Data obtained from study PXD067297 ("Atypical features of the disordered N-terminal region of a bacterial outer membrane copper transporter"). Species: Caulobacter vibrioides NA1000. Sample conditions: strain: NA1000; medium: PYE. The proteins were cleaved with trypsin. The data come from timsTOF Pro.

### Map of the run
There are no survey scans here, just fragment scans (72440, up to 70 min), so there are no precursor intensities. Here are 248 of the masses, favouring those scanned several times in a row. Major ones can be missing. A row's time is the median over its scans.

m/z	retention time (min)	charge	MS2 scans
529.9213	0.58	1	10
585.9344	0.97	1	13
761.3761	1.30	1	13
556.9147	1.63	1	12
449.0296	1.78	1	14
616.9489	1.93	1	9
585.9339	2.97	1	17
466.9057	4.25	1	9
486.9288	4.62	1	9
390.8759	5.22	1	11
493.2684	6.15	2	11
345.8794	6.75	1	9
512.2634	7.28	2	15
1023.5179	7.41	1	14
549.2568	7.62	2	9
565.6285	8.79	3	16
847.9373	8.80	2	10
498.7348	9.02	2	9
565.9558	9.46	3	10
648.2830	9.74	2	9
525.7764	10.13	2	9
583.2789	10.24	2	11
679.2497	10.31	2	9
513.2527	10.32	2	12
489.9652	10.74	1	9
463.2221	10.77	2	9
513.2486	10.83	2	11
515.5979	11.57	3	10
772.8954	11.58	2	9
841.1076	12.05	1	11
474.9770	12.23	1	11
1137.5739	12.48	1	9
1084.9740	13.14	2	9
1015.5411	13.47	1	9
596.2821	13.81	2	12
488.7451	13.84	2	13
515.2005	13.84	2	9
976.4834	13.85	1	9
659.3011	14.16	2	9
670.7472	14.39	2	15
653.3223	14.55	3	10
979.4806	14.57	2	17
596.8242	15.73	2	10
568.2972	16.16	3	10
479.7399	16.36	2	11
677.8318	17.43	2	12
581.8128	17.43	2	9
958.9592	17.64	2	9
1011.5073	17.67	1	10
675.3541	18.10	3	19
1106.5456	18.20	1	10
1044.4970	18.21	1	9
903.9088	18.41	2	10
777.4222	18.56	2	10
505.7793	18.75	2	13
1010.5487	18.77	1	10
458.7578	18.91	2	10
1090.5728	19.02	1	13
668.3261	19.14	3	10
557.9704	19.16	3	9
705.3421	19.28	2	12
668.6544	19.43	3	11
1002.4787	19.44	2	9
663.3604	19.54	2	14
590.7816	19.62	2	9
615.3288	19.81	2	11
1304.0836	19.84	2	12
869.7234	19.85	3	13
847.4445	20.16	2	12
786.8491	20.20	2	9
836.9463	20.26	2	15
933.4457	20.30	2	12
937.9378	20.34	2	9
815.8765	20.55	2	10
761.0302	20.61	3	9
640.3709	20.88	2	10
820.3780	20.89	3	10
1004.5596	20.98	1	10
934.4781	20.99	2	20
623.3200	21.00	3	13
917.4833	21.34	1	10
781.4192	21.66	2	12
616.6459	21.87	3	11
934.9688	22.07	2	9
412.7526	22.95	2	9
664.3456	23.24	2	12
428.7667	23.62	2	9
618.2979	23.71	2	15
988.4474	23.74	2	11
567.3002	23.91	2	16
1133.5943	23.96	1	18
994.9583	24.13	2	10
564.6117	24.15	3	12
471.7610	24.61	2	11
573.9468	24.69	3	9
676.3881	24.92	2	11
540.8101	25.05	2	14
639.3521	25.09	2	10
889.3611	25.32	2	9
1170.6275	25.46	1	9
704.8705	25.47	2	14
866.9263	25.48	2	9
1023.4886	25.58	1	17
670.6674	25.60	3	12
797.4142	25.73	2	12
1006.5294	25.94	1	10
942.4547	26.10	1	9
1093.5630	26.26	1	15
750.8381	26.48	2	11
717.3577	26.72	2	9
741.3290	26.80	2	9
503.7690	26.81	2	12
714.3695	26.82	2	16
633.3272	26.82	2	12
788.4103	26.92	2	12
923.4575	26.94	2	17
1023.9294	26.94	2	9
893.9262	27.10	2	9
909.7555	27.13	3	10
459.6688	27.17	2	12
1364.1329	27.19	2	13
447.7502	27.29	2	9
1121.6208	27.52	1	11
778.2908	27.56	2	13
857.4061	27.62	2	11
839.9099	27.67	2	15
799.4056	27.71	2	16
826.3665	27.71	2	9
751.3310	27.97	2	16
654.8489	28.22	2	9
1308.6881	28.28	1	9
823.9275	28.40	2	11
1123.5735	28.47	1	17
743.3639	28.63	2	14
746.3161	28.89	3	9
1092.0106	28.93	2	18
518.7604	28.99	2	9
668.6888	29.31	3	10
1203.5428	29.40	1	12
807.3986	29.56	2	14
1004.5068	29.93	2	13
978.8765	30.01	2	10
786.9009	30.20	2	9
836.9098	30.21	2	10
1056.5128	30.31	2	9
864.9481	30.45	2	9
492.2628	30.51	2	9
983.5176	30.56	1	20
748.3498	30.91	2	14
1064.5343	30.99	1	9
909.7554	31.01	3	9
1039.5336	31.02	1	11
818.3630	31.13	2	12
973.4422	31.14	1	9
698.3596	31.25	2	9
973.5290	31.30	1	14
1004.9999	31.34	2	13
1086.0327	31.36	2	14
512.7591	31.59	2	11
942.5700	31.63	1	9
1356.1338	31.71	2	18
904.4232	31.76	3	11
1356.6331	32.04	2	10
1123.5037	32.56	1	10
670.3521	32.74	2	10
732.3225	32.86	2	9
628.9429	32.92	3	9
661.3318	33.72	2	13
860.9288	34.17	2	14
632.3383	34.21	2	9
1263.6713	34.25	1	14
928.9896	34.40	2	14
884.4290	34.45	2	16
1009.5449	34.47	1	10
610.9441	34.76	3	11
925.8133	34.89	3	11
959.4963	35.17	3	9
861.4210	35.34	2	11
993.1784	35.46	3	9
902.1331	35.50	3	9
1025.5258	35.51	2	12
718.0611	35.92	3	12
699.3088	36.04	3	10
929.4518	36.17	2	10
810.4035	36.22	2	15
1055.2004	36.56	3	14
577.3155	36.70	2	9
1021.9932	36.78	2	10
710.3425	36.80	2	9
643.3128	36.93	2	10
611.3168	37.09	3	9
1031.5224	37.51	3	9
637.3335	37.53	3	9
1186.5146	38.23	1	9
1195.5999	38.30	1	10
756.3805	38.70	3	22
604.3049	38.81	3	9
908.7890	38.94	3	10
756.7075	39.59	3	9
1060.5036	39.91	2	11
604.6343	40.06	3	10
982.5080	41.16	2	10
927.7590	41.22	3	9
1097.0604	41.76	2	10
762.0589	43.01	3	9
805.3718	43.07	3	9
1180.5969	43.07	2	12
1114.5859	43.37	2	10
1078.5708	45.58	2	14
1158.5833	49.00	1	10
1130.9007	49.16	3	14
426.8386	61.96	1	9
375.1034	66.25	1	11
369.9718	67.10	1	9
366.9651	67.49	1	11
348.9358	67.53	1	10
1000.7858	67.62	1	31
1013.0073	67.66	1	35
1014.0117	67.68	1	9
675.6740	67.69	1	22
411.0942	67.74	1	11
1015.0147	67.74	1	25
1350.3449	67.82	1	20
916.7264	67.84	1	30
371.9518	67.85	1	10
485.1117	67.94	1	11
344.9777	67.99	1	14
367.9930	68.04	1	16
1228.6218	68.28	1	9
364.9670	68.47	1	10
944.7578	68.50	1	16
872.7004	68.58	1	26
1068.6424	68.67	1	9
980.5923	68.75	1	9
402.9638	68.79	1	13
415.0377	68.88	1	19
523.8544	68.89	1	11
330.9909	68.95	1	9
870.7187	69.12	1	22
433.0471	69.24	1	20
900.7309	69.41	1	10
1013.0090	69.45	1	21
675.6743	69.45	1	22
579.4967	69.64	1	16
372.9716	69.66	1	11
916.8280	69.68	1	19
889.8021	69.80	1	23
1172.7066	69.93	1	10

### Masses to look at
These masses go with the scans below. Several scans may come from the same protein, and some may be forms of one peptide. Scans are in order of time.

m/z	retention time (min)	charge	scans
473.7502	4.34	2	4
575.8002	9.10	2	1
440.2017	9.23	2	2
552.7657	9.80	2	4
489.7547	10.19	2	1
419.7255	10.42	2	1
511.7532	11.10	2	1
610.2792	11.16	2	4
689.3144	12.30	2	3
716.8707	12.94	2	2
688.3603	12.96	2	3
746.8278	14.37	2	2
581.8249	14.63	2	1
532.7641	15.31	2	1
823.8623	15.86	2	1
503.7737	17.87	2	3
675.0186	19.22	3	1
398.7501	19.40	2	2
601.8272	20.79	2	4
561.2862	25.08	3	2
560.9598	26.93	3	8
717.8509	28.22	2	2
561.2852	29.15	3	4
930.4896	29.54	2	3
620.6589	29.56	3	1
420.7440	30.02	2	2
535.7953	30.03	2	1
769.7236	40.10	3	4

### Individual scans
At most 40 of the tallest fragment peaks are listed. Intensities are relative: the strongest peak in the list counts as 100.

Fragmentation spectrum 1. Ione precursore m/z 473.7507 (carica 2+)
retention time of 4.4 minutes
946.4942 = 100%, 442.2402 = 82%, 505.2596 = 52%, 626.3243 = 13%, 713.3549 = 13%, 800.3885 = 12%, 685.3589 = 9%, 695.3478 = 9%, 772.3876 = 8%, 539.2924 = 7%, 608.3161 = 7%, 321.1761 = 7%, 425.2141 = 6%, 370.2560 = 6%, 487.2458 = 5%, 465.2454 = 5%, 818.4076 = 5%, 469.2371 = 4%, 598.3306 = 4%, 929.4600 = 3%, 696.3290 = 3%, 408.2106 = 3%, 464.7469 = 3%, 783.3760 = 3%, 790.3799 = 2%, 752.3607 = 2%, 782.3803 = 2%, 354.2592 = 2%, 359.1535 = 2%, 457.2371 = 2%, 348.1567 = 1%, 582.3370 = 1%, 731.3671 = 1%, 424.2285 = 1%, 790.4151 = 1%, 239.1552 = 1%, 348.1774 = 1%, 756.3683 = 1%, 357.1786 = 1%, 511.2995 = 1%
Interpreted peaks: y3 321.1761; y4 408.2106; y5 505.2596; b4 442.2402; b5 539.2924; b6 626.3243; b7 713.3549; b7^2+ 357.1786; b8 800.3885; y5-H2O 487.2458; y8-H2O 772.3876; b4-H2O 424.2285; b4-NH3 425.2141; b6-H2O 608.3161; b7-H2O 695.3478; b7-NH3 696.3290; b7-H2O^2+ 348.1774; b8-H2O 782.3803; a5 511.2995; a6 598.3306; a7 685.3589; prec-H2O^2+ 464.7469; prec 946.4942; int. PSSS 359.1535
Sequence: RVADPSSSK
Estimated confidence: almost certain

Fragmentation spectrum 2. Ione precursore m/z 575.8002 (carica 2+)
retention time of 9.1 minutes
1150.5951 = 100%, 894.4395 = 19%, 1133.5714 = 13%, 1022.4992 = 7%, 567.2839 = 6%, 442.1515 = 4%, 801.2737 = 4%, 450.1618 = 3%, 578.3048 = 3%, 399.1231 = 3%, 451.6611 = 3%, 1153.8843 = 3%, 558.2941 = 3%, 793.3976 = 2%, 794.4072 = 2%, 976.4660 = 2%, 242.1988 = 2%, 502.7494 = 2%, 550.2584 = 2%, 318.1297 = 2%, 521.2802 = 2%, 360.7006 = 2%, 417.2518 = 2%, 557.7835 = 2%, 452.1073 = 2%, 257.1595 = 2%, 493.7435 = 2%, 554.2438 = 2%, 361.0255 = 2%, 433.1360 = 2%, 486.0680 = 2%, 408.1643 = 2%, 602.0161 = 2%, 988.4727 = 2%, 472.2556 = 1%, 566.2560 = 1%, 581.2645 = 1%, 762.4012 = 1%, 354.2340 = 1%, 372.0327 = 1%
Interpreted peaks: y4 521.2802; y5 578.3048; y8 793.3976; y9 894.4395; y10 1022.4992; b2 257.1595; b5 472.2556; b10 976.4660; y10-H2O^2+ 502.7494; prec-NH3^2+ 567.2839; prec 1150.5951; y8 iso1 794.4072
Sequence: KQTGGTGQFAR
Estimated confidence: almost certain

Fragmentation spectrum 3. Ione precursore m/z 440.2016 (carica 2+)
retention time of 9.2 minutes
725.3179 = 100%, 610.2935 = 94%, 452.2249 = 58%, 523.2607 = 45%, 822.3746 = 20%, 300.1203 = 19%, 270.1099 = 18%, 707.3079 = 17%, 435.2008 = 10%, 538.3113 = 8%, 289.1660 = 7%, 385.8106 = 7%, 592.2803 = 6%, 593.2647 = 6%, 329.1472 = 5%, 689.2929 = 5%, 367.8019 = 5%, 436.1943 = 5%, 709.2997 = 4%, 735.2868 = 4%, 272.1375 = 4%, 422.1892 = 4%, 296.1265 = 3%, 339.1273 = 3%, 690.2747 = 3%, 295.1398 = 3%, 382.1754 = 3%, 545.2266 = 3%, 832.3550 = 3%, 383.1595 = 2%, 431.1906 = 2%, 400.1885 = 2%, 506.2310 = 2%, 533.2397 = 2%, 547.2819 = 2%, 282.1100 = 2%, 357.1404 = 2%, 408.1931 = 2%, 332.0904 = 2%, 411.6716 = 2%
Interpreted peaks: y3 289.1660; y4 452.2249; y5 523.2607; y6 610.2935; y7 725.3179; y8 822.3746; b3 270.1099; b4 357.1404; y3-NH3 272.1375; y4-NH3 435.2008; y5-NH3 506.2310; y6-H2O 592.2803; y6-NH3 593.2647; y7-H2O 707.3079; b4-H2O 339.1273; a4 329.1472; prec-H2O^2+ 431.1906; int. PDS-H2O 282.1100; int. PDS 300.1203
Sequence: GPDSAYGGR
Estimated confidence: almost certain

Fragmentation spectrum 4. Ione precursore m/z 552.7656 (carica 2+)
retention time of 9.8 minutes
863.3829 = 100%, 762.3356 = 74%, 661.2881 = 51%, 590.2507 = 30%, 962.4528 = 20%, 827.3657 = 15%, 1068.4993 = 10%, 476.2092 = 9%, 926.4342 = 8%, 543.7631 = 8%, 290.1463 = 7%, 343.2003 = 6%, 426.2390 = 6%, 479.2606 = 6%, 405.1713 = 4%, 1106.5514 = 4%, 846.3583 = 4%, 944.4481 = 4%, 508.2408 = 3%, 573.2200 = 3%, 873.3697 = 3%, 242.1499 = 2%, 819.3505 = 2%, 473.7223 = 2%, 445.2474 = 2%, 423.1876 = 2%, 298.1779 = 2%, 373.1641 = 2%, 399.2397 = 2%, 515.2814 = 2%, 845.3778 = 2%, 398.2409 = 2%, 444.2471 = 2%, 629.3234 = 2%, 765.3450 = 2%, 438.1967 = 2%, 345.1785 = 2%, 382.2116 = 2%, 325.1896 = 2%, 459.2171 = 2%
Interpreted peaks: y2 290.1463; y3 405.1713; y4 476.2092; y5 590.2507; y6 661.2881; y7 762.3356; y8 863.3829; y9 962.4528; b3 242.1499; b4 343.2003; b5 444.2471; b6 515.2814; b7 629.3234; y5-NH3 573.2200; y8-H2O 845.3778; y8-NH3 846.3583; y8-H2O^2+ 423.1876; y9-H2O 944.4481; y10-H2O^2+ 508.2408; b4-H2O 325.1896; prec-H2O^2+ 543.7631
Sequence: AAVTTANADDR
Estimated confidence: almost certain

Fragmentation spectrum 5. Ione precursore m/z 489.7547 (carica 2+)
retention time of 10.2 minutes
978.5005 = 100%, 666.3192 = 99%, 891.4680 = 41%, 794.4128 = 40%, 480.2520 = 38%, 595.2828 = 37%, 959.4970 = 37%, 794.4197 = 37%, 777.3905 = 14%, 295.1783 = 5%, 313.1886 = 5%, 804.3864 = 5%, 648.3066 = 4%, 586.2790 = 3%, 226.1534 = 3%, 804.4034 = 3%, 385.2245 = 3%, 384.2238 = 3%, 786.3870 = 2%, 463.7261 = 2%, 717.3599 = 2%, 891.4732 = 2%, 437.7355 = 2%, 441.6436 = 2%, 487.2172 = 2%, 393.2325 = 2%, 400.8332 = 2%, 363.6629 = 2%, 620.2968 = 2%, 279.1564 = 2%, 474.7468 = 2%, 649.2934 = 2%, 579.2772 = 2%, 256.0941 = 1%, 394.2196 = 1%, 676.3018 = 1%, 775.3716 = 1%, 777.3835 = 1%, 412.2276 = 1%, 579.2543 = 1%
Interpreted peaks: y4 480.2520; y5 595.2828; y6 666.3192; y7 794.4128; y8 891.4680; b3 313.1886; b4 384.2238; b6 586.2790; b8 804.3864; y6-H2O 648.3066; y6-NH3 649.2934; y7-NH3 777.3905; b3-H2O 295.1783; prec 978.5005; int. PK 226.1534
Sequence: SPKADSFAR
Estimated confidence: almost certain

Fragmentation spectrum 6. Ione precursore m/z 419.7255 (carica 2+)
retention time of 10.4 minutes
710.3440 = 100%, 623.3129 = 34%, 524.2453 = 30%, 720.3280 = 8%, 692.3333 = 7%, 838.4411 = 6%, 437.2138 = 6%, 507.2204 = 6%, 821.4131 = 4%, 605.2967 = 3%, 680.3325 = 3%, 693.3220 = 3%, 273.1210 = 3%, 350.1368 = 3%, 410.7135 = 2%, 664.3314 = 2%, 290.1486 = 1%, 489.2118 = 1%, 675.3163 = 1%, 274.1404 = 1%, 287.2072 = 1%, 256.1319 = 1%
Interpreted peaks: y2 290.1486; y3 437.2138; y4 524.2453; y5 623.3129; y6 710.3440; b6 664.3314; y2-NH3 273.1210; y4-NH3 507.2204; y5-H2O 605.2967; y6-H2O 692.3333; y6-NH3 693.3220; a3 287.2072; prec-H2O^2+ 410.7135; prec 838.4411; int. SVS 274.1404; int. SFD 350.1368
Sequence: KSVSFDR
Estimated confidence: almost certain

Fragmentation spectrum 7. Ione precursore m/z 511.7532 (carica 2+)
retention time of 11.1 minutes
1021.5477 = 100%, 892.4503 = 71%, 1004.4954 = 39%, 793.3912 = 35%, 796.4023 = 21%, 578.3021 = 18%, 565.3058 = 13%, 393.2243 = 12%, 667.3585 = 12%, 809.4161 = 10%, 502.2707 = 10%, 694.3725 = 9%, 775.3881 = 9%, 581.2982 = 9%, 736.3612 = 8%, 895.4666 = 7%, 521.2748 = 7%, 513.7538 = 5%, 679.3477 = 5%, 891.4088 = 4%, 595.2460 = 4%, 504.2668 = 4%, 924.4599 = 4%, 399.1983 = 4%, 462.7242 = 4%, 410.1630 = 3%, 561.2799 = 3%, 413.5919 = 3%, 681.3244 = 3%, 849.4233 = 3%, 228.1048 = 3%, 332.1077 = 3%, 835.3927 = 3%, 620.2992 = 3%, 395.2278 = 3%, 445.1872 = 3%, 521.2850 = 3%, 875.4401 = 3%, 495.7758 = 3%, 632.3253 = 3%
Relative to scan 2, this peptide measures about 128.09 Da lighter. The peaks in common include scan 2's y4, y5 and y8.
Interpreted peaks: y3 393.2243; y4 521.2850; y5 578.3021; y6 679.3477; y7 736.3612; y8 793.3912; y5-NH3 561.2799; y8-H2O 775.3881
Sequence: QTGGTGQFAR
Estimated confidence: almost certain

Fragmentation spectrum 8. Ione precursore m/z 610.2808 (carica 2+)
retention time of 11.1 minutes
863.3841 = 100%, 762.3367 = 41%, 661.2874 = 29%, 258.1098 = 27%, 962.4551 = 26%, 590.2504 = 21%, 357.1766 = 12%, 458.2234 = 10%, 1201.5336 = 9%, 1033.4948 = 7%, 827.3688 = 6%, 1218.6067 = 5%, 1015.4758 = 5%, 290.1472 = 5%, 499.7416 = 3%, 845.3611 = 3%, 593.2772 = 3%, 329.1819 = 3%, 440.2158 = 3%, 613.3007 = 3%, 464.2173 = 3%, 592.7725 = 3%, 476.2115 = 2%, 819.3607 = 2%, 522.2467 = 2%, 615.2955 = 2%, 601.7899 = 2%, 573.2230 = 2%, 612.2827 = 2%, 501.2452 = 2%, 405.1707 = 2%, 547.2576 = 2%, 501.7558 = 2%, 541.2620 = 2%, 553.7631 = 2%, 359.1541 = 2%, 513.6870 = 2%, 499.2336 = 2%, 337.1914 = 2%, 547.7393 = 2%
Against scan 4, this peptide measures about 115.03 Da heavier. Shared peaks include scan 4's y2, y3, y4, y5, y6, y7, y8 and y9. Moved by the same mass: that scan's b3 to 357.1766 (b4 here), b4 to 458.2234 (b5 here).
Interpreted peaks: y2 290.1472; y3 405.1707; y4 476.2115; y5 590.2504; y6 661.2874; y7 762.3367; y8 863.3841; y9 962.4551; y10 1033.4948; b3 258.1098; b4 357.1766; b5 458.2234; y5-NH3 573.2230; y8-H2O 845.3611; y10-H2O 1015.4758; b5-H2O 440.2158; b6-H2O 541.2620; a4 329.1819
Sequence: DAAVTTANADDR
Estimated confidence: almost certain

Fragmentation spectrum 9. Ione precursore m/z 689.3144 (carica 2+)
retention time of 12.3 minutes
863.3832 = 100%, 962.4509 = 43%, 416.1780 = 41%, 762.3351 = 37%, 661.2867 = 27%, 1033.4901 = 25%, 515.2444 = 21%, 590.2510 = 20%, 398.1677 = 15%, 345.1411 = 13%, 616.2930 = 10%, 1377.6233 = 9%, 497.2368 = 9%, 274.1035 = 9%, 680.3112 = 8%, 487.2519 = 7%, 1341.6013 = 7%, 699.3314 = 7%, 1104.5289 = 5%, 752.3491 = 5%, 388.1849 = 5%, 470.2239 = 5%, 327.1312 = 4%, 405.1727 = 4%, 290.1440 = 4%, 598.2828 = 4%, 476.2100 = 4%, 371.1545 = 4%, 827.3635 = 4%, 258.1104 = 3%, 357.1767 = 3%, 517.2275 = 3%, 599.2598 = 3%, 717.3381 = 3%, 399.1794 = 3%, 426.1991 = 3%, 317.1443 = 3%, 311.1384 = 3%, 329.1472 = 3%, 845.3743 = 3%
Relative to scan 8, this peptide measures about 158.07 Da heavier. Shared peaks include that scan's y3, y4, y5, y6, y7, y8, y9 and y10. Moved by the same mass: scan 8's b3 to 416.1780 (b5 here), b4 to 515.2444 (b6 here), b5 to 616.2930 (b7 here).
Interpreted peaks: y2 290.1440; y3 405.1727; y4 476.2100; y5 590.2510; y6 661.2867; y7 762.3351; y8 863.3832; y9 962.4509; y10 1033.4901; y11 1104.5289; b3 274.1035; b4 345.1411; b5 416.1780; b6 515.2444; b7 616.2930; b8 717.3381; y8-H2O 845.3743; b4-H2O 327.1312; b5-H2O 398.1677; b6-H2O 497.2368; b7-H2O 598.2828; b8-H2O 699.3314; a4 317.1443; a5 388.1849; a6 487.2519; prec-H2O^2+ 680.3112; prec 1377.6233; int. ADA 258.1104; int. ADAA 329.1472; int. DAAV 357.1767
Sequence: SADAAVTTANADDR
Estimated confidence: almost certain

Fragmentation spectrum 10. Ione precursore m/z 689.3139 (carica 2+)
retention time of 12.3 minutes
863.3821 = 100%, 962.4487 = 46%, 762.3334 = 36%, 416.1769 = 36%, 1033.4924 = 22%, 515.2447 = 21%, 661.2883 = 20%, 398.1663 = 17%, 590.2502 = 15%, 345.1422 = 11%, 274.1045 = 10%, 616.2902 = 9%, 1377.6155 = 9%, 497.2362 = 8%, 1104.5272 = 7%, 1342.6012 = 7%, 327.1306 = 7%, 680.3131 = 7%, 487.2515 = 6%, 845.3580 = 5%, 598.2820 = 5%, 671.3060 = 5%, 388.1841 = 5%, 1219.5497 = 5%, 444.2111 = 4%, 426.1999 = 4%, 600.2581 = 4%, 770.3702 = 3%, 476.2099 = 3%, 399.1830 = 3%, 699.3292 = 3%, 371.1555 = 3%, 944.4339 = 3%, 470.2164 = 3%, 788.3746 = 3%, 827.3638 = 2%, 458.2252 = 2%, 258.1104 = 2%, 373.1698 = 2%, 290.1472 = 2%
The same precursor as scan 9 and at about the same time. Shared peaks include that scan's y4, y5, y6, y7, y8, y9, y10 and y11.
Interpreted peaks: y2 290.1472; y4 476.2099; y5 590.2502; y6 661.2883; y7 762.3334; y8 863.3821; y9 962.4487; y10 1033.4924; y11 1104.5272; y12 1219.5497; b3 274.1045; b4 345.1422; b5 416.1769; b6 515.2447; b7 616.2902; b9 788.3746; y9-H2O 944.4339; b4-H2O 327.1306; b5-H2O 398.1663; b6-H2O 497.2362; b7-H2O 598.2820; b8-H2O 699.3292; b9-H2O 770.3702; a5 388.1841; a6 487.2515; prec-H2O^2+ 680.3131; prec 1377.6155
Sequence: SADAAVTTANADDR
Estimated confidence: almost certain

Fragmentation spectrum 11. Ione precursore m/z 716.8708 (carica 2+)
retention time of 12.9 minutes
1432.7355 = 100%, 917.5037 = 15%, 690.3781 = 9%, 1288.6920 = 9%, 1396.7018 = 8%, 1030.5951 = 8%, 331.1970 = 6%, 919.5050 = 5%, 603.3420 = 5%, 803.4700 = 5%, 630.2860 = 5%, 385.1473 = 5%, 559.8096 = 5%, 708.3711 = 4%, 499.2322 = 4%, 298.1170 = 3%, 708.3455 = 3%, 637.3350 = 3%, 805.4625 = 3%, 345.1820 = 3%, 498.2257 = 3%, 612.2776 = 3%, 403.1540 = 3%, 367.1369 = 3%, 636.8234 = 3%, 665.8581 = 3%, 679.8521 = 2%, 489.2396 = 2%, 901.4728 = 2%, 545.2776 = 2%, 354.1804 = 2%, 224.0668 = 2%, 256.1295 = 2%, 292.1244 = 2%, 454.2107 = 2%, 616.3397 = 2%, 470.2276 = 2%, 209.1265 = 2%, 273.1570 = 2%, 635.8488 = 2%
Interpreted peaks: y3 331.1970; y5 603.3420; y6 690.3781; y7 803.4700; y8 917.5037; y9 1030.5951; y12^2+ 616.3397; y13 1288.6920; b6 403.1540; b8 630.2860; y13-H2O^2+ 635.8488; y14-NH3^2+ 679.8521; b5-H2O 298.1170; b6-H2O 385.1473; b7-H2O 498.2257; b8-H2O 612.2776; prec-NH3^2+ 708.3711; prec 1432.7355
Sequence: GSGGGSINLSSK[Carbamidomethyl]SPK
Estimated confidence: more likely than not

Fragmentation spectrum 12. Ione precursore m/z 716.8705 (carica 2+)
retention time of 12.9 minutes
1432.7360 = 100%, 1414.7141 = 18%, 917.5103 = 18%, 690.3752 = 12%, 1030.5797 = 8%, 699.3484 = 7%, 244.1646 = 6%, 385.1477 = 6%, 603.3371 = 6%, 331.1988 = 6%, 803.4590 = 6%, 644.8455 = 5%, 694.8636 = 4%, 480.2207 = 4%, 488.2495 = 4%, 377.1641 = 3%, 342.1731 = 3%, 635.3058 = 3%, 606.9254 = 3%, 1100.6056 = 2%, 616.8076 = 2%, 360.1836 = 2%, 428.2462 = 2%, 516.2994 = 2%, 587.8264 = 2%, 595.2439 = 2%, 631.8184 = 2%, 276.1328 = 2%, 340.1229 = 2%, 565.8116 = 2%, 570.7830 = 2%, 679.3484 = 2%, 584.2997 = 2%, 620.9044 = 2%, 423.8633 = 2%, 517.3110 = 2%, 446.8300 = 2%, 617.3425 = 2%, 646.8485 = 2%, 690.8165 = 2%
Interpreted peaks: y2 244.1646; y3 331.1988; y5 603.3371; y6 690.3752; y7 803.4590; y8 917.5103; y9 1030.5797; y11^2+ 587.8264; y13^2+ 644.8455; y10-NH3 1100.6056; y14-H2O^2+ 679.3484; b6-H2O 385.1477; b14-NH3^2+ 635.3058; prec 1432.7360; int. SSK[Carbamidomethyl]-H2O 342.1731; int. SSK[Carbamidomethyl] 360.1836; int. SINL 428.2462
Sequence: GSGGGSINLSSK[Carbamidomethyl]SPK
Estimated confidence: more likely than not

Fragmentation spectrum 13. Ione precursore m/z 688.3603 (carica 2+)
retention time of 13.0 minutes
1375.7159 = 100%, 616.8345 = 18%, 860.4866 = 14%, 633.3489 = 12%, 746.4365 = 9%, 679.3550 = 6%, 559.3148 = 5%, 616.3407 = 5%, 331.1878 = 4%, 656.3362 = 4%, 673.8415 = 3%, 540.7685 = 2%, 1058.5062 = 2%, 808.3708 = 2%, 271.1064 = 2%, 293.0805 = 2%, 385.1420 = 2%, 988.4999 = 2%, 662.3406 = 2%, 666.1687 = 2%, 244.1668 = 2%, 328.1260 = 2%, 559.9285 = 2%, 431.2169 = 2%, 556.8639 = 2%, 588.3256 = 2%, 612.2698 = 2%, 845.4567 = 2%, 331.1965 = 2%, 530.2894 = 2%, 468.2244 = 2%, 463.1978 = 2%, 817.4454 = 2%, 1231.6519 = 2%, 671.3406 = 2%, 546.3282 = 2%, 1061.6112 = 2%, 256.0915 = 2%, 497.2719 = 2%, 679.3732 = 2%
Interpreted peaks: y2 244.1668; y3 331.1965; y5 546.3282; y6 633.3489; y7 746.4365; y8 860.4866; y11^2+ 559.3148; y13 1231.6519; y13^2+ 616.3407; b6-H2O 385.1420; b8-H2O 612.2698; prec-H2O^2+ 679.3550; prec 1375.7159
Sequence: GSGGGSINLSSKSPK
Estimated confidence: almost certain

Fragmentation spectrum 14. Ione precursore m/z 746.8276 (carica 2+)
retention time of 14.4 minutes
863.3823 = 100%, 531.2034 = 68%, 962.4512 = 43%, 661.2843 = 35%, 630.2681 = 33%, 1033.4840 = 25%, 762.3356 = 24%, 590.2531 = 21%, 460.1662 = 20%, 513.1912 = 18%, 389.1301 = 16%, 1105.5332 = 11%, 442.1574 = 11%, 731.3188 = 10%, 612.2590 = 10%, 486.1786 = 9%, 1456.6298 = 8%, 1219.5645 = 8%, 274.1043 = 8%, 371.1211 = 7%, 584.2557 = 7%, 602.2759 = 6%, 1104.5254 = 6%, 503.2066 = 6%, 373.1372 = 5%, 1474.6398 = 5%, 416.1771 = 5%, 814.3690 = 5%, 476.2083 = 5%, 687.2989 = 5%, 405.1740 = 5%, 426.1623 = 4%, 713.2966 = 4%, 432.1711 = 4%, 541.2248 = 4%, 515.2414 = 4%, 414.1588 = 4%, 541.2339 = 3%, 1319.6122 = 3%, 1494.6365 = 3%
Relative to scan 9, the neutral mass is about 115.03 Da heavier. Recurring here: that scan's y4, y5, y6, y7, y8, y9, y10 and y11. Moved by the same mass: that scan's b3 to 389.1301 (b4 here), b4 to 460.1662 (b5 here), b5 to 531.2034 (b6 here), b6 to 630.2681 (b7 here), b7 to 731.3188 (b8 here).
Interpreted peaks: y3 405.1740; y4 476.2083; y5 590.2531; y6 661.2843; y7 762.3356; y8 863.3823; y9 962.4512; y10 1033.4840; y11 1104.5254; y12 1219.5645; b3 274.1043; b4 389.1301; b5 460.1662; b6 531.2034; b7 630.2681; b8 731.3188; b4-H2O 371.1211; b5-H2O 442.1574; b6-H2O 513.1912; b7-H2O 612.2590; a5 432.1711; a6 503.2066; a7 602.2759
Sequence: DSADAAVTTANADDR
Estimated confidence: almost certain

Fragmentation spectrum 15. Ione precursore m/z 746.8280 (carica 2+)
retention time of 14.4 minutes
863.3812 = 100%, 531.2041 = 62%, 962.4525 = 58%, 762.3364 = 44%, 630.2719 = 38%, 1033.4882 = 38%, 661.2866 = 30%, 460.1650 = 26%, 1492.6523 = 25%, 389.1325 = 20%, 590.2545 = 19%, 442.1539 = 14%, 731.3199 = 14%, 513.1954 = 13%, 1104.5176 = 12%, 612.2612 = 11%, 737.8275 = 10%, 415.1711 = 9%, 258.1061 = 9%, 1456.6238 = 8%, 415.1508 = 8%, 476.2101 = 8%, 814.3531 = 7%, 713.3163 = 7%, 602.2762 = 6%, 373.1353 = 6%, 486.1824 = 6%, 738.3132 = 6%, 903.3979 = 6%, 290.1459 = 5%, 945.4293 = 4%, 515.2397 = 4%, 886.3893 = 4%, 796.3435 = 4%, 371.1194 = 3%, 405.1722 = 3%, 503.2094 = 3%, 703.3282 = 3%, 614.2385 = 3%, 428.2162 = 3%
Same precursor as scan 14 and at about the same time. The peaks in common include that scan's y4, y5, y6, y7, y8, y9, y10 and y11.
Interpreted peaks: y2 290.1459; y3 405.1722; y4 476.2101; y5 590.2545; y6 661.2866; y7 762.3364; y8 863.3812; y9 962.4525; y10 1033.4882; y11 1104.5176; b4 389.1325; b5 460.1650; b6 531.2041; b7 630.2719; b8 731.3199; b10 903.3979; y9-NH3 945.4293; b4-H2O 371.1194; b5-H2O 442.1539; b6-H2O 513.1954; b7-H2O 612.2612; b8-H2O 713.3163; b9-H2O 814.3531; a6 503.2094; a7 602.2762; a8 703.3282; prec-H2O^2+ 737.8275; prec-NH3^2+ 738.3132; prec 1492.6523; int. ADA 258.1061
Sequence: DSADAAVTTANADDR
Estimated confidence: almost certain

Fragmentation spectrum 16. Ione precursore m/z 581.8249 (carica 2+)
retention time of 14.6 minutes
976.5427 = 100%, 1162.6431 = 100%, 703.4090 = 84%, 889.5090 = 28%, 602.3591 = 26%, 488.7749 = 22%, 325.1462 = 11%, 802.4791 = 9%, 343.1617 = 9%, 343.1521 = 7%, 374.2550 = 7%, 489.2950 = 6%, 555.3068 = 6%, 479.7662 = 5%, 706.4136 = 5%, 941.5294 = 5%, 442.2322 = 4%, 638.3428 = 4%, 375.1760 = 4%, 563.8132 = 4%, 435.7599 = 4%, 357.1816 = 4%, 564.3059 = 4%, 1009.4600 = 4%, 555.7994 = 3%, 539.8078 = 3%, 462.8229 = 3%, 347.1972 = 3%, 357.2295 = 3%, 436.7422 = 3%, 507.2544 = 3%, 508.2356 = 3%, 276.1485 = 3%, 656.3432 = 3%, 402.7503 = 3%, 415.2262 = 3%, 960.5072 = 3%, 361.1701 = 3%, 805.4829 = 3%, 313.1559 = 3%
Interpreted peaks: y3 374.2550; y5 602.3591; y6 703.4090; y7 802.4791; y8 889.5090; y9 976.5427; y9^2+ 488.7749; b4 361.1701; y8-NH3^2+ 436.7422; y9-H2O^2+ 479.7662; b4-H2O 343.1617; b5-H2O 442.2322; prec 1162.6431
Sequence: SVSSVTIDAKR
Estimated confidence: almost certain

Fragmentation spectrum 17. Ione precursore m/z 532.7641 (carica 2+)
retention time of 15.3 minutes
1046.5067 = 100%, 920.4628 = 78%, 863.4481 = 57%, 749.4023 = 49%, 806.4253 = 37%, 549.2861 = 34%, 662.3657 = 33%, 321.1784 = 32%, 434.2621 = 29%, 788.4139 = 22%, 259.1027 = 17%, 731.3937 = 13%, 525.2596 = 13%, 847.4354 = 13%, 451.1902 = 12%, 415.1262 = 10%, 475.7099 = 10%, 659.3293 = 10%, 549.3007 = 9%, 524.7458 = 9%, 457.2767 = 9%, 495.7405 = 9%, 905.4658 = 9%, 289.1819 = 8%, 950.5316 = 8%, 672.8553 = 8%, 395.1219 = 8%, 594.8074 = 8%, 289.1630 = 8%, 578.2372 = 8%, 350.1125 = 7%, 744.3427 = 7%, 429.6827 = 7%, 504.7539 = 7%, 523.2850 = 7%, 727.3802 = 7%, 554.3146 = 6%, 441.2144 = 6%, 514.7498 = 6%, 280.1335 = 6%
Interpreted peaks: y3 321.1784; y4 434.2621; y5 549.2861; y6 662.3657; y7 749.4023; y8 806.4253; y9 863.4481; y10 920.4628; b4 259.1027; b9 744.3427; y7-H2O 731.3937; y8-H2O 788.4139; y11-NH3^2+ 495.7405
Sequence: GSGGGSIN[Deamidated]LSSK
Estimated confidence: almost certain

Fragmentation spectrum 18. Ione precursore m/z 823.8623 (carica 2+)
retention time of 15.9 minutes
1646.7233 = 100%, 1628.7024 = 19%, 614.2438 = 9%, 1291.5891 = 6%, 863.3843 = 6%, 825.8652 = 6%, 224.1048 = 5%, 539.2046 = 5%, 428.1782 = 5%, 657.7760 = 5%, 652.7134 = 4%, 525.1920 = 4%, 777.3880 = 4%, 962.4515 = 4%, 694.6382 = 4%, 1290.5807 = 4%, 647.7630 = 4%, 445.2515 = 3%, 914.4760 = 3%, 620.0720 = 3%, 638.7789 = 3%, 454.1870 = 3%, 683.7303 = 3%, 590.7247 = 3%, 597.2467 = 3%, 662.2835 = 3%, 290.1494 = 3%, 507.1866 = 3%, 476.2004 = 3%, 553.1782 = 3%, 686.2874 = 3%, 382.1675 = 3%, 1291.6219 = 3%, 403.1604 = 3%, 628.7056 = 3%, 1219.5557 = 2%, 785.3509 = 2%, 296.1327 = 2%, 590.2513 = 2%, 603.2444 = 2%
Compared with scan 15, this peptide measures about 154.07 Da heavier. Recurring here: scan 15's y2, y4, y5, y8 and y9. Shifted by that mass: that scan's b5 to 614.2438 (b7 here).
Interpreted peaks: y2 290.1494; y4 476.2004; y5 590.2513; y8 863.3843; y9 962.4515; y12 1219.5557; y13 1290.5807; b5 428.1782; b7 614.2438; b6-H2O 525.1920; prec 1646.7233
Sequence: GPDSADAAVTTANADDR
Estimated confidence: almost certain

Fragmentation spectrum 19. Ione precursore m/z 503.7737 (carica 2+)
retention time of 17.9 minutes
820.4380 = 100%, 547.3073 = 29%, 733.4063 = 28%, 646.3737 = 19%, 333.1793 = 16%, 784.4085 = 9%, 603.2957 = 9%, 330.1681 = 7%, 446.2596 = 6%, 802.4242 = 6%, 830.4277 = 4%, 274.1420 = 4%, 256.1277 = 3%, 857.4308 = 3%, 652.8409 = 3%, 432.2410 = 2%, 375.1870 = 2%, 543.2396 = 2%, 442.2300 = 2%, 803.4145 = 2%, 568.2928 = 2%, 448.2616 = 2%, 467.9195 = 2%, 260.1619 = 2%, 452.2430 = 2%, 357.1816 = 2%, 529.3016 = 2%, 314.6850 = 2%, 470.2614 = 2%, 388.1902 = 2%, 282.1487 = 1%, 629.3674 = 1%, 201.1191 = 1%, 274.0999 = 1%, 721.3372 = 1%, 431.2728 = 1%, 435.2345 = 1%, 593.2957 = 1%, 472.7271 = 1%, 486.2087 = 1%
Against scan 16, the neutral mass is about 156.10 Da lighter. Shifted by that mass: that scan's y5 to 446.2596 (y4 here), y6 to 547.3073 (y5 here), y7 to 646.3737 (y6 here), y8 to 733.4063 (y7 here), y9 to 820.4380 (y8 here).
Interpreted peaks: y3 333.1793; y4 446.2596; y5 547.3073; y6 646.3737; y7 733.4063; y8 820.4380; b3 274.1420; y5-H2O 529.3016; y6-H2O^2+ 314.6850; y8-H2O 802.4242; y8-NH3 803.4145; b3-H2O 256.1277; b5-H2O 442.2300; int. SSVT 375.1870
Sequence: SVSSVTIDAK
Estimated confidence: almost certain

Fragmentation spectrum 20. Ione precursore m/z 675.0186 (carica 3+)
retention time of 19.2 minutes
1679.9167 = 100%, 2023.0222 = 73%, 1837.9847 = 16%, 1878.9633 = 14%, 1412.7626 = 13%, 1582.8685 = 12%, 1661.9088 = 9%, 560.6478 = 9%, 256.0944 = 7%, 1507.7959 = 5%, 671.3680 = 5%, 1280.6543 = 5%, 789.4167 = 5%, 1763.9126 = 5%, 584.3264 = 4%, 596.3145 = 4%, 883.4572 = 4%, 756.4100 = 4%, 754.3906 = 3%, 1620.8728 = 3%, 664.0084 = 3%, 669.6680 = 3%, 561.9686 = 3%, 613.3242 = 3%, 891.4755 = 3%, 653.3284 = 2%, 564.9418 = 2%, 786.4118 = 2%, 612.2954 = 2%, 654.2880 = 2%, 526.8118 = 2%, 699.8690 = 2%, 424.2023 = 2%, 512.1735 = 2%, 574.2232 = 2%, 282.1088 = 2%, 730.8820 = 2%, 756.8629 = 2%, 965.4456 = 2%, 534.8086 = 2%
Relative to scan 13, this peptide measures about 647.33 Da heavier. Shifted by that mass: scan 13's y2 to 891.4755 (y8 here), y6 to 1280.6543 (y12 here), y8 to 1507.7959 (y14 here), y13 to 1878.9633 (y19 here).
Interpreted peaks: y8 891.4755; y12 1280.6543; y14 1507.7959; y14^2+ 754.3906; y15 1620.8728; y19 1878.9633; prec 2023.0222
Sequence: GSGGGSINLSSKSPKADSFAR
Estimated confidence: about even
Probable co-eluting peptide: GESAPAVATGDGVKEPLNRR/3 at m/z 675.35, with b7 612.2954; y13 1412.7626; y15 1582.8685; y16 1679.9167; y18 1837.9847

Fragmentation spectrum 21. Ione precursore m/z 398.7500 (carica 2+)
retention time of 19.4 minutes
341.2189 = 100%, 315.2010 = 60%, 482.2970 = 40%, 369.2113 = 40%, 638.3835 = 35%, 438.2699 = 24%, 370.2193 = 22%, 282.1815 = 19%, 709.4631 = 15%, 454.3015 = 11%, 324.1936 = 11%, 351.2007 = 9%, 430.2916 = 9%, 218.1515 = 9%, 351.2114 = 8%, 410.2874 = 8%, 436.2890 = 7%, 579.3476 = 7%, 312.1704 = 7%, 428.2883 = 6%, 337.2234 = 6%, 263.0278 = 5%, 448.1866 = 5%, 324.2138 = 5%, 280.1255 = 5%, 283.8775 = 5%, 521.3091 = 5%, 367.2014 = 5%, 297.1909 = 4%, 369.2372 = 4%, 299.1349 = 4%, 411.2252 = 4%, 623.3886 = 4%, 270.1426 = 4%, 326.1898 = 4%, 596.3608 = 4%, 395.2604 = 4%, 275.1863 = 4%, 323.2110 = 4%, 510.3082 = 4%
Interpreted peaks: y2 218.1515; y3 315.2010; y4 428.2883; y7 709.4631; b3 270.1426; b4 369.2113; b5 482.2970; b6 579.3476; y6-NH3^2+ 297.1909; b4-H2O 351.2007; a4 341.2189; a5 454.3015; int. VT[Dehydrated]V 282.1815
Sequence: SVT[Dehydrated]VIPAK
Estimated confidence: more likely than not
Runners-up: S[Dehydrated]VTVIPAK, less likely
The peaks do not settle the modification site.

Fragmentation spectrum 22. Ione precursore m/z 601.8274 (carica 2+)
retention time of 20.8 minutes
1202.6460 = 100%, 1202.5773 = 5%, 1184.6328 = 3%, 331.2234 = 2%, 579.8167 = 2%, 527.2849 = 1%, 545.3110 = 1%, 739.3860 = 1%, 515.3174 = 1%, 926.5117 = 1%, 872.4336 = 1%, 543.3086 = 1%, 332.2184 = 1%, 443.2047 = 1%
Interpreted peaks: y2 331.2234; y4 545.3110; b6 543.3086; b9 872.4336; y8-NH3 926.5117; b8-H2O 739.3860; a6 515.3174; prec 1202.6460
Sequence: TASGILDVDRR
Estimated confidence: highly likely

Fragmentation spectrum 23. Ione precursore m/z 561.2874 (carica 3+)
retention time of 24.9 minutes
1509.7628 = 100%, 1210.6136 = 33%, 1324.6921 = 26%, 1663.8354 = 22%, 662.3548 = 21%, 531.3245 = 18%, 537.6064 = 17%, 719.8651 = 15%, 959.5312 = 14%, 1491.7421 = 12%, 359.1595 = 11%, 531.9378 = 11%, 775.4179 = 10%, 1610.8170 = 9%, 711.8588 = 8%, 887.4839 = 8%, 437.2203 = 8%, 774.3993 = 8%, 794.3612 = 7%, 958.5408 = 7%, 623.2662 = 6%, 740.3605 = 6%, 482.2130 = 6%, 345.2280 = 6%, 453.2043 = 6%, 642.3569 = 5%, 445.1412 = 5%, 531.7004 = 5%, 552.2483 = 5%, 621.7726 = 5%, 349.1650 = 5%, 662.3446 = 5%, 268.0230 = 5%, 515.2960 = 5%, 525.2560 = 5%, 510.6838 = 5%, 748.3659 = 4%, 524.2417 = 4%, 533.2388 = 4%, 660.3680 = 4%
Interpreted peaks: y3 345.2280; y5 531.3245; y6 660.3680; y7 774.3993; y8 887.4839; y9 958.5408; y11 1210.6136; y12^2+ 662.3548; y13^2+ 719.8651; y14 1509.7628; y15 1610.8170; y15^3+ 537.6064; b4 359.1595; y6-H2O 642.3569; y14-H2O 1491.7421
Sequence: ATADLN[Deamidated]HALNESVAVR
Estimated confidence: highly likely

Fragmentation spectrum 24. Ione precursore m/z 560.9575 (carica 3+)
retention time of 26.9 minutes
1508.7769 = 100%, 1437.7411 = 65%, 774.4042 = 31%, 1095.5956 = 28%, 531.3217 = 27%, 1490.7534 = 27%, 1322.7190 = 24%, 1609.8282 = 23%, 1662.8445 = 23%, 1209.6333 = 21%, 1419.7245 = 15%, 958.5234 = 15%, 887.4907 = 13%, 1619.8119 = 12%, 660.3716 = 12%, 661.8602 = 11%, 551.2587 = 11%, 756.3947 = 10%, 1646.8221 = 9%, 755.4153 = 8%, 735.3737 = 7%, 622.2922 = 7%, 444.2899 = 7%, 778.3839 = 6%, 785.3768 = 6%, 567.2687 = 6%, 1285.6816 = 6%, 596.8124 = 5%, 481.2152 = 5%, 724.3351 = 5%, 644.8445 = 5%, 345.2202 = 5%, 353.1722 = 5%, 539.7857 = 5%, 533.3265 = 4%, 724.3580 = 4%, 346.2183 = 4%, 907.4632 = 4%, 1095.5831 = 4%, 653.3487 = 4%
Compared with scan 23, this peptide measures about 0.99 Da lighter. Shared peaks include that scan's y3, y5, y6, y7, y8 and y9. Shifted by that mass, divided by the ion's charge: scan 23's y11 to 1209.6333, y12^2+ to 661.8602, y14 to 1508.7769, y15 to 1609.8282.
Interpreted peaks: y3 345.2202; y4 444.2899; y5 531.3217; y6 660.3716; y7 774.4042; y8 887.4907; y9 958.5234; y10 1095.5956; y11 1209.6333; y12 1322.7190; y12^2+ 661.8602; y13 1437.7411; y14 1508.7769; y15 1609.8282; b9 907.4632; y7-H2O 756.3947; y10-NH3^2+ 539.7857; y11-NH3^2+ 596.8124; y12-NH3^2+ 653.3487; y13-H2O 1419.7245; y14-H2O 1490.7534; b7-H2O^2+ 353.1722; b11-NH3^2+ 567.2687
Sequence: ATADLNHALNESVAVR
Estimated confidence: almost certain

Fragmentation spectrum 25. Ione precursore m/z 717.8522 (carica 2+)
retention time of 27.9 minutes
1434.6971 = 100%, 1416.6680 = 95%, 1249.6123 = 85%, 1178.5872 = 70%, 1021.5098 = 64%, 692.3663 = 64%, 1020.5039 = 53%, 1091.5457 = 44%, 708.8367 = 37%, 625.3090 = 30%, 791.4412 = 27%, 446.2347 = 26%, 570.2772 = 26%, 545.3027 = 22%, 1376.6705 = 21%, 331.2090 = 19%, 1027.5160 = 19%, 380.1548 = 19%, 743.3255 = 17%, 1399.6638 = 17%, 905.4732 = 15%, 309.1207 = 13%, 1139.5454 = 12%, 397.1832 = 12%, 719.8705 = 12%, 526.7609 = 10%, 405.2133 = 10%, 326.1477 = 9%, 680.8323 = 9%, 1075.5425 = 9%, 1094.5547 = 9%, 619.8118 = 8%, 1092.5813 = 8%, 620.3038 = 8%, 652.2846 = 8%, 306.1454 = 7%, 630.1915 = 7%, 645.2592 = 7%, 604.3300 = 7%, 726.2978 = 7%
Interpreted peaks: y3 331.2090; y4 446.2347; y5 545.3027; y6 692.3663; y7 791.4412; y8 905.4732; y9 1020.5039; y10 1091.5457; y11 1178.5872; y12 1249.6123; y12^2+ 625.3090; b8 743.3255; y13-NH3^2+ 680.8323; b4-H2O 326.1477; b5-H2O 397.1832; b8-NH3 726.2978; prec-H2O^2+ 708.8367; prec 1434.6971; y9 iso1 1021.5098
Sequence: GQASAN[Deamidated]NVFVDGVR
Estimated confidence: almost certain

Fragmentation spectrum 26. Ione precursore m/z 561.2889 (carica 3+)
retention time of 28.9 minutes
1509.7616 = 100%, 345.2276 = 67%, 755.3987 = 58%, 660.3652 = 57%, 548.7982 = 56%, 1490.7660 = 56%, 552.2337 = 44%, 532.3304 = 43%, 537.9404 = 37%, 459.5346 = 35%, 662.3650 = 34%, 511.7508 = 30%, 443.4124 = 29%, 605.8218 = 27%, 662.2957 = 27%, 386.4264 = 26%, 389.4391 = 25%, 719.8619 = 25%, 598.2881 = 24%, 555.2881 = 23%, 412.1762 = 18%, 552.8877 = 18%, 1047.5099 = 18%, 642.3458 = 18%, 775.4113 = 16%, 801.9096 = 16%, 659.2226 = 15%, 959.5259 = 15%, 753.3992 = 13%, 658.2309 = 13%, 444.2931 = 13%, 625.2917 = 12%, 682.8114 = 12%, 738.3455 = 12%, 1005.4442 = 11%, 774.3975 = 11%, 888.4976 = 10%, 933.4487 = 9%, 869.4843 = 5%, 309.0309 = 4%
Same precursor as scan 23, but 4 min later. A modification may sit on another residue here, which would move the fragments between the two sites. Shared peaks include scan 23's y3, y6, y12^2+, y13^2+ and y14.
Interpreted peaks: y3 345.2276; y4 444.2931; y6 660.3652; y7 775.4113; y8 888.4976; y9 959.5259; y10^2+ 548.7982; y11^2+ 605.8218; y12^2+ 662.3650; y13^2+ 719.8619; y14 1509.7616; y14^2+ 755.3987; b10^2+ 511.7508; y6-H2O 642.3458; b10-NH3 1005.4442; prec-H2O^3+ 555.2881
Sequence: ATADLNHALN[Deamidated]ESVAVR
Estimated confidence: almost certain

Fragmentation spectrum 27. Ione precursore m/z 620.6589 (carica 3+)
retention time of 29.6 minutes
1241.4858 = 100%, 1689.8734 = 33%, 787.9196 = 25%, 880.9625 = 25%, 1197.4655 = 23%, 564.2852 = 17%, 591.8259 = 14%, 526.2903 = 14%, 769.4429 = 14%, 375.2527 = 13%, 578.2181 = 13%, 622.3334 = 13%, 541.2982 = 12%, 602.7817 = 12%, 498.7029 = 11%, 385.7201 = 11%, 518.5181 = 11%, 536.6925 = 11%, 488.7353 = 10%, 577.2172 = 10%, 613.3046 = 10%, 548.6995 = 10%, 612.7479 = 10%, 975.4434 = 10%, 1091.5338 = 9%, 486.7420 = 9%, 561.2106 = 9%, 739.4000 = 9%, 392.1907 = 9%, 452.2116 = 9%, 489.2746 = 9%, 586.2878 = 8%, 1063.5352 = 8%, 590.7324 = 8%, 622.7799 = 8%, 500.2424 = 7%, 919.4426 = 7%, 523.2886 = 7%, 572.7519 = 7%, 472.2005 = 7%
Interpreted peaks: y7 769.4429; y14^2+ 739.4000; y15^2+ 787.9196; y16 1689.8734; y17^2+ 880.9625; b9 919.4426; b11 1091.5338; y5-H2O 541.2982; b5-H2O 452.2116; b12-NH3^2+ 586.2878; a11 1063.5352
Sequence: VADPSSSKFTAPLVDTPK
Estimated confidence: highly likely

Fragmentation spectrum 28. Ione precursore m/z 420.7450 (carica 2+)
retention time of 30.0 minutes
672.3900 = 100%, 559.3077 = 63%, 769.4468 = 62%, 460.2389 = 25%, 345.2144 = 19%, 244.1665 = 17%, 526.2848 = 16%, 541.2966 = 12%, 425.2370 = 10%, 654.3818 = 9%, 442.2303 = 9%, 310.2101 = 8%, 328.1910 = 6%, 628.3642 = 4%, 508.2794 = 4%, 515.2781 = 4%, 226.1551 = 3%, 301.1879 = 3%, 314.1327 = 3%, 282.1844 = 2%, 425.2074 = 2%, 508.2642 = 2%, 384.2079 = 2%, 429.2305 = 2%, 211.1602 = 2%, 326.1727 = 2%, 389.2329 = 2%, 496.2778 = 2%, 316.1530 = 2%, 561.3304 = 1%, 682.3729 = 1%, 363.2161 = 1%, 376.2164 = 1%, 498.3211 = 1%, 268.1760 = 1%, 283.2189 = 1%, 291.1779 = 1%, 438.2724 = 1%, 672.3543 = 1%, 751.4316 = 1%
Interpreted peaks: y2 244.1665; y3 345.2144; y4 460.2389; y5 559.3077; y6 672.3900; y7 769.4468; b3 282.1844; b5 496.2778; y2-H2O 226.1551; y3-NH3 328.1910; y4-H2O 442.2303; y5-H2O 541.2966; y6-H2O 654.3818; y7-H2O 751.4316; y7-H2O^2+ 376.2164; int. DTP 314.1327; int. VDT 316.1530; int. PLVD 425.2370; int. PLVDT 526.2848
Sequence: APLVDTPK
Estimated confidence: almost certain

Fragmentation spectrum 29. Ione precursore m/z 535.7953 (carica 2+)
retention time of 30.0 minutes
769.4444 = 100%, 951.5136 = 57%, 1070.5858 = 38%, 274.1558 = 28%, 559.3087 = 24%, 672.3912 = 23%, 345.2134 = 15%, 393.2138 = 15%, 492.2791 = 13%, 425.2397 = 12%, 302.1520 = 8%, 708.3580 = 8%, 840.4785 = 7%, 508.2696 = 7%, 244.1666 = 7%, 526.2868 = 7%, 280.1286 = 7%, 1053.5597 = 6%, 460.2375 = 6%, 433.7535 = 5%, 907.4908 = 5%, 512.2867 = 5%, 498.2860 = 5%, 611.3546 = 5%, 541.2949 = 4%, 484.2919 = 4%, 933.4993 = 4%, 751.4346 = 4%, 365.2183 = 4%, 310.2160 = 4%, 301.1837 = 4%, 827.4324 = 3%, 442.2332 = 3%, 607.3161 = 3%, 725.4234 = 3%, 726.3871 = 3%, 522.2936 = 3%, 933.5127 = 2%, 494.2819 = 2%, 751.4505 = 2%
Against scan 28, the neutral mass is about 230.10 Da heavier. Shared peaks include scan 28's y2, y3, y4, y5, y6 and y7. Moved by the same mass: scan 28's b3 to 512.2867 (b5 here), b5 to 726.3871 (b7 here).
Interpreted peaks: y2 244.1666; y3 345.2134; y4 460.2375; y5 559.3087; y6 672.3912; y7 769.4444; y8 840.4785; b3 302.1520; b5 512.2867; b6 611.3546; b7 726.3871; b8 827.4324; y4-H2O 442.2332; y5-H2O 541.2949; y7-H2O 751.4346; b5-H2O 494.2819; a3 274.1558; a5 484.2919; prec 1070.5858; int. T[Dehydrated]APL 365.2183; int. PLVD 425.2397; int. PLVDT 526.2868
Sequence: FT[Dehydrated]APLVDTPK
Estimated confidence: highly likely

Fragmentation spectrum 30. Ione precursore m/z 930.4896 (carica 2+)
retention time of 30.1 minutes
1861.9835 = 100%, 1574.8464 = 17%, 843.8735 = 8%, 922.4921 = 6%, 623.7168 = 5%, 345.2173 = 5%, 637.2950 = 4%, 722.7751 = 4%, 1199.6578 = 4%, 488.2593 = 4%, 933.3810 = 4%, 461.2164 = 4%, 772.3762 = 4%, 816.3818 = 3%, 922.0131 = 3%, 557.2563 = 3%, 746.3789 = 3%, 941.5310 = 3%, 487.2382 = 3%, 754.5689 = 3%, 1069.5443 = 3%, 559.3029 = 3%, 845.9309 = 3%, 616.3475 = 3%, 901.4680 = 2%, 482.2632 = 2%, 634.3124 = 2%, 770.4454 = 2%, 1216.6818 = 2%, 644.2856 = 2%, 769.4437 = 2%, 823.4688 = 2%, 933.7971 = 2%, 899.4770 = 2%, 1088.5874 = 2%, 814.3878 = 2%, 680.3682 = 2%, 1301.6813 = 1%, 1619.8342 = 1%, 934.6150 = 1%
Compared with scan 28, this peptide measures about 1019.49 Da heavier. Recurring here: that scan's y3, y5 and y7. Shifted by that mass: that scan's b3 to 1301.6813 (b13 here).
Interpreted peaks: y3 345.2173; y5 559.3029; y7 769.4437; y9 941.5310; y10 1088.5874; y11 1216.6818; y15 1574.8464; b6 557.2563; b7 644.2856; b8 772.3762; b13 1301.6813; y8-NH3 823.4688; y11-NH3 1199.6578
Sequence: VADPSSSKFTAPLVDTPK
Estimated confidence: highly likely

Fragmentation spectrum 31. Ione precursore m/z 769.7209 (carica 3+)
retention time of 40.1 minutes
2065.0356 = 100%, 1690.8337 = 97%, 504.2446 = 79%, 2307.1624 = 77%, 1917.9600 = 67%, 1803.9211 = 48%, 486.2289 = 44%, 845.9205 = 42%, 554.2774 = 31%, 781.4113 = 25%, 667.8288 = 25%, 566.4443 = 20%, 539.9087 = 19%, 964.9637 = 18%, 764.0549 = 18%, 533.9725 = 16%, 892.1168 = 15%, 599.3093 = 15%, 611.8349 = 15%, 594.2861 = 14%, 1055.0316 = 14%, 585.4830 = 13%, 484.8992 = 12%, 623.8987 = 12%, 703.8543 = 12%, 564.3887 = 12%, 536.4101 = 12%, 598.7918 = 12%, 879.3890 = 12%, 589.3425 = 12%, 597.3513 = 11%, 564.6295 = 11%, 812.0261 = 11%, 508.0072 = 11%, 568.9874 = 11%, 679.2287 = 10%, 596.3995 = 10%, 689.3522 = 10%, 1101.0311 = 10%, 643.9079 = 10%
Interpreted peaks: y9 879.3890; y13^2+ 667.8288; y16 1690.8337; y16^2+ 845.9205; y17 1803.9211; y18 1917.9600; y19 2065.0356; b4 504.2446; b4-H2O 486.2289; b5-H2O 599.3093; prec-NH3^3+ 764.0549; prec 2307.1624
Sequence: EIFNLEQVEVVKGPDSAYGGR
Estimated confidence: highly likely

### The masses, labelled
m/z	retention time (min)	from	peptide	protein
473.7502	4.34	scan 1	RVADPSSSK	TonB-dependent receptor (A0A0H3C5S7)
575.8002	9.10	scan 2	KQTGGTGQFAR	fusA
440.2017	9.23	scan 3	GPDSAYGGR	TonB-dependent receptor (A0A0H3C5S7)
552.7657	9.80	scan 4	AAVTTANADDR	TonB-dependent receptor (A0A0H3C5S7)
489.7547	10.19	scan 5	SPKADSFAR	TonB-dependent receptor (A0A0H3C5S7)
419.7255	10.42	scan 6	KSVSFDR	TonB-dependent receptor (A0A0H3C5S7)
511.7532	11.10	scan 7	QTGGTGQFAR	fusA
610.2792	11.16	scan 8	DAAVTTANADDR	TonB-dependent receptor (A0A0H3C5S7)
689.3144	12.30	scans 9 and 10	SADAAVTTANADDR	TonB-dependent receptor (A0A0H3C5S7)
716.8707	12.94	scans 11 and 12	GSGGGSINLSSK[Carbamidomethyl]SPK (uncertain)	TonB-dependent receptor (A0A0H3C5S7), if the peptide is right
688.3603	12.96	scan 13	GSGGGSINLSSKSPK	TonB-dependent receptor (A0A0H3C5S7)
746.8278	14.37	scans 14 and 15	DSADAAVTTANADDR	TonB-dependent receptor (A0A0H3C5S7)
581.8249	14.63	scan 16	SVSSVTIDAKR	TonB-dependent receptor (A0A0H3C5S7)
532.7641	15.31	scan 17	GSGGGSIN[Deamidated]LSSK	TonB-dependent receptor (A0A0H3C5S7)
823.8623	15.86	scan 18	GPDSADAAVTTANADDR	TonB-dependent receptor (A0A0H3C5S7)
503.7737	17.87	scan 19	SVSSVTIDAK	TonB-dependent receptor (A0A0H3C5S7)
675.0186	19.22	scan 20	GSGGGSINLSSKSPKADSFAR (uncertain)	TonB-dependent receptor (A0A0H3C5S7), if the peptide is right
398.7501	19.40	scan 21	SVT[Dehydrated]VIPAK (site uncertain)	TonB-dependent receptor (A0A0H3C5S7)
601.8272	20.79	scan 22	TASGILDVDRR	TonB-dependent receptor (A0A0H3C5S7)
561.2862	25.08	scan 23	ATADLN[Deamidated]HALNESVAVR	TonB-dependent receptor (A0A0H3C5S7)
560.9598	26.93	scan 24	ATADLNHALNESVAVR	TonB-dependent receptor (A0A0H3C5S7)
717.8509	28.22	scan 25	GQASAN[Deamidated]NVFVDGVR	TonB-dependent receptor (A0A0H3C5S7)
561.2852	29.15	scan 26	ATADLNHALN[Deamidated]ESVAVR	TonB-dependent receptor (A0A0H3C5S7)
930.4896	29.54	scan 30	VADPSSSKFTAPLVDTPK	TonB-dependent receptor (A0A0H3C5S7)
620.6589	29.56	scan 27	VADPSSSKFTAPLVDTPK	TonB-dependent receptor (A0A0H3C5S7)
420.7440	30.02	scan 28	APLVDTPK	TonB-dependent receptor (A0A0H3C5S7)
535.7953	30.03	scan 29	FT[Dehydrated]APLVDTPK	TonB-dependent receptor (A0A0H3C5S7)
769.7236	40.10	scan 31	EIFNLEQVEVVKGPDSAYGGR	TonB-dependent receptor (A0A0H3C5S7)

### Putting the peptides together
- Scans 1, 3, 4, 5, 6, 8, 9, 10, 13, 14, 15, 16, 17, 18, 19, 21, 22, 23, 24, 25, 26, 27, 28, 29, 30 and 31: 21 peptides of TonB-dependent receptor (CCNA_00028, A0A0H3C5S7). These scans cover residues 37-90, 129-142, 150-191, 204-219, 233-239 and 284-294 of its 773 residues. Scans 11, 12 and 20 may belong here too.
- Scans 2 and 7: 2 peptides of Elongation factor G (fusA, B8H414). These scans cover residues 499-509 of its 692 residues.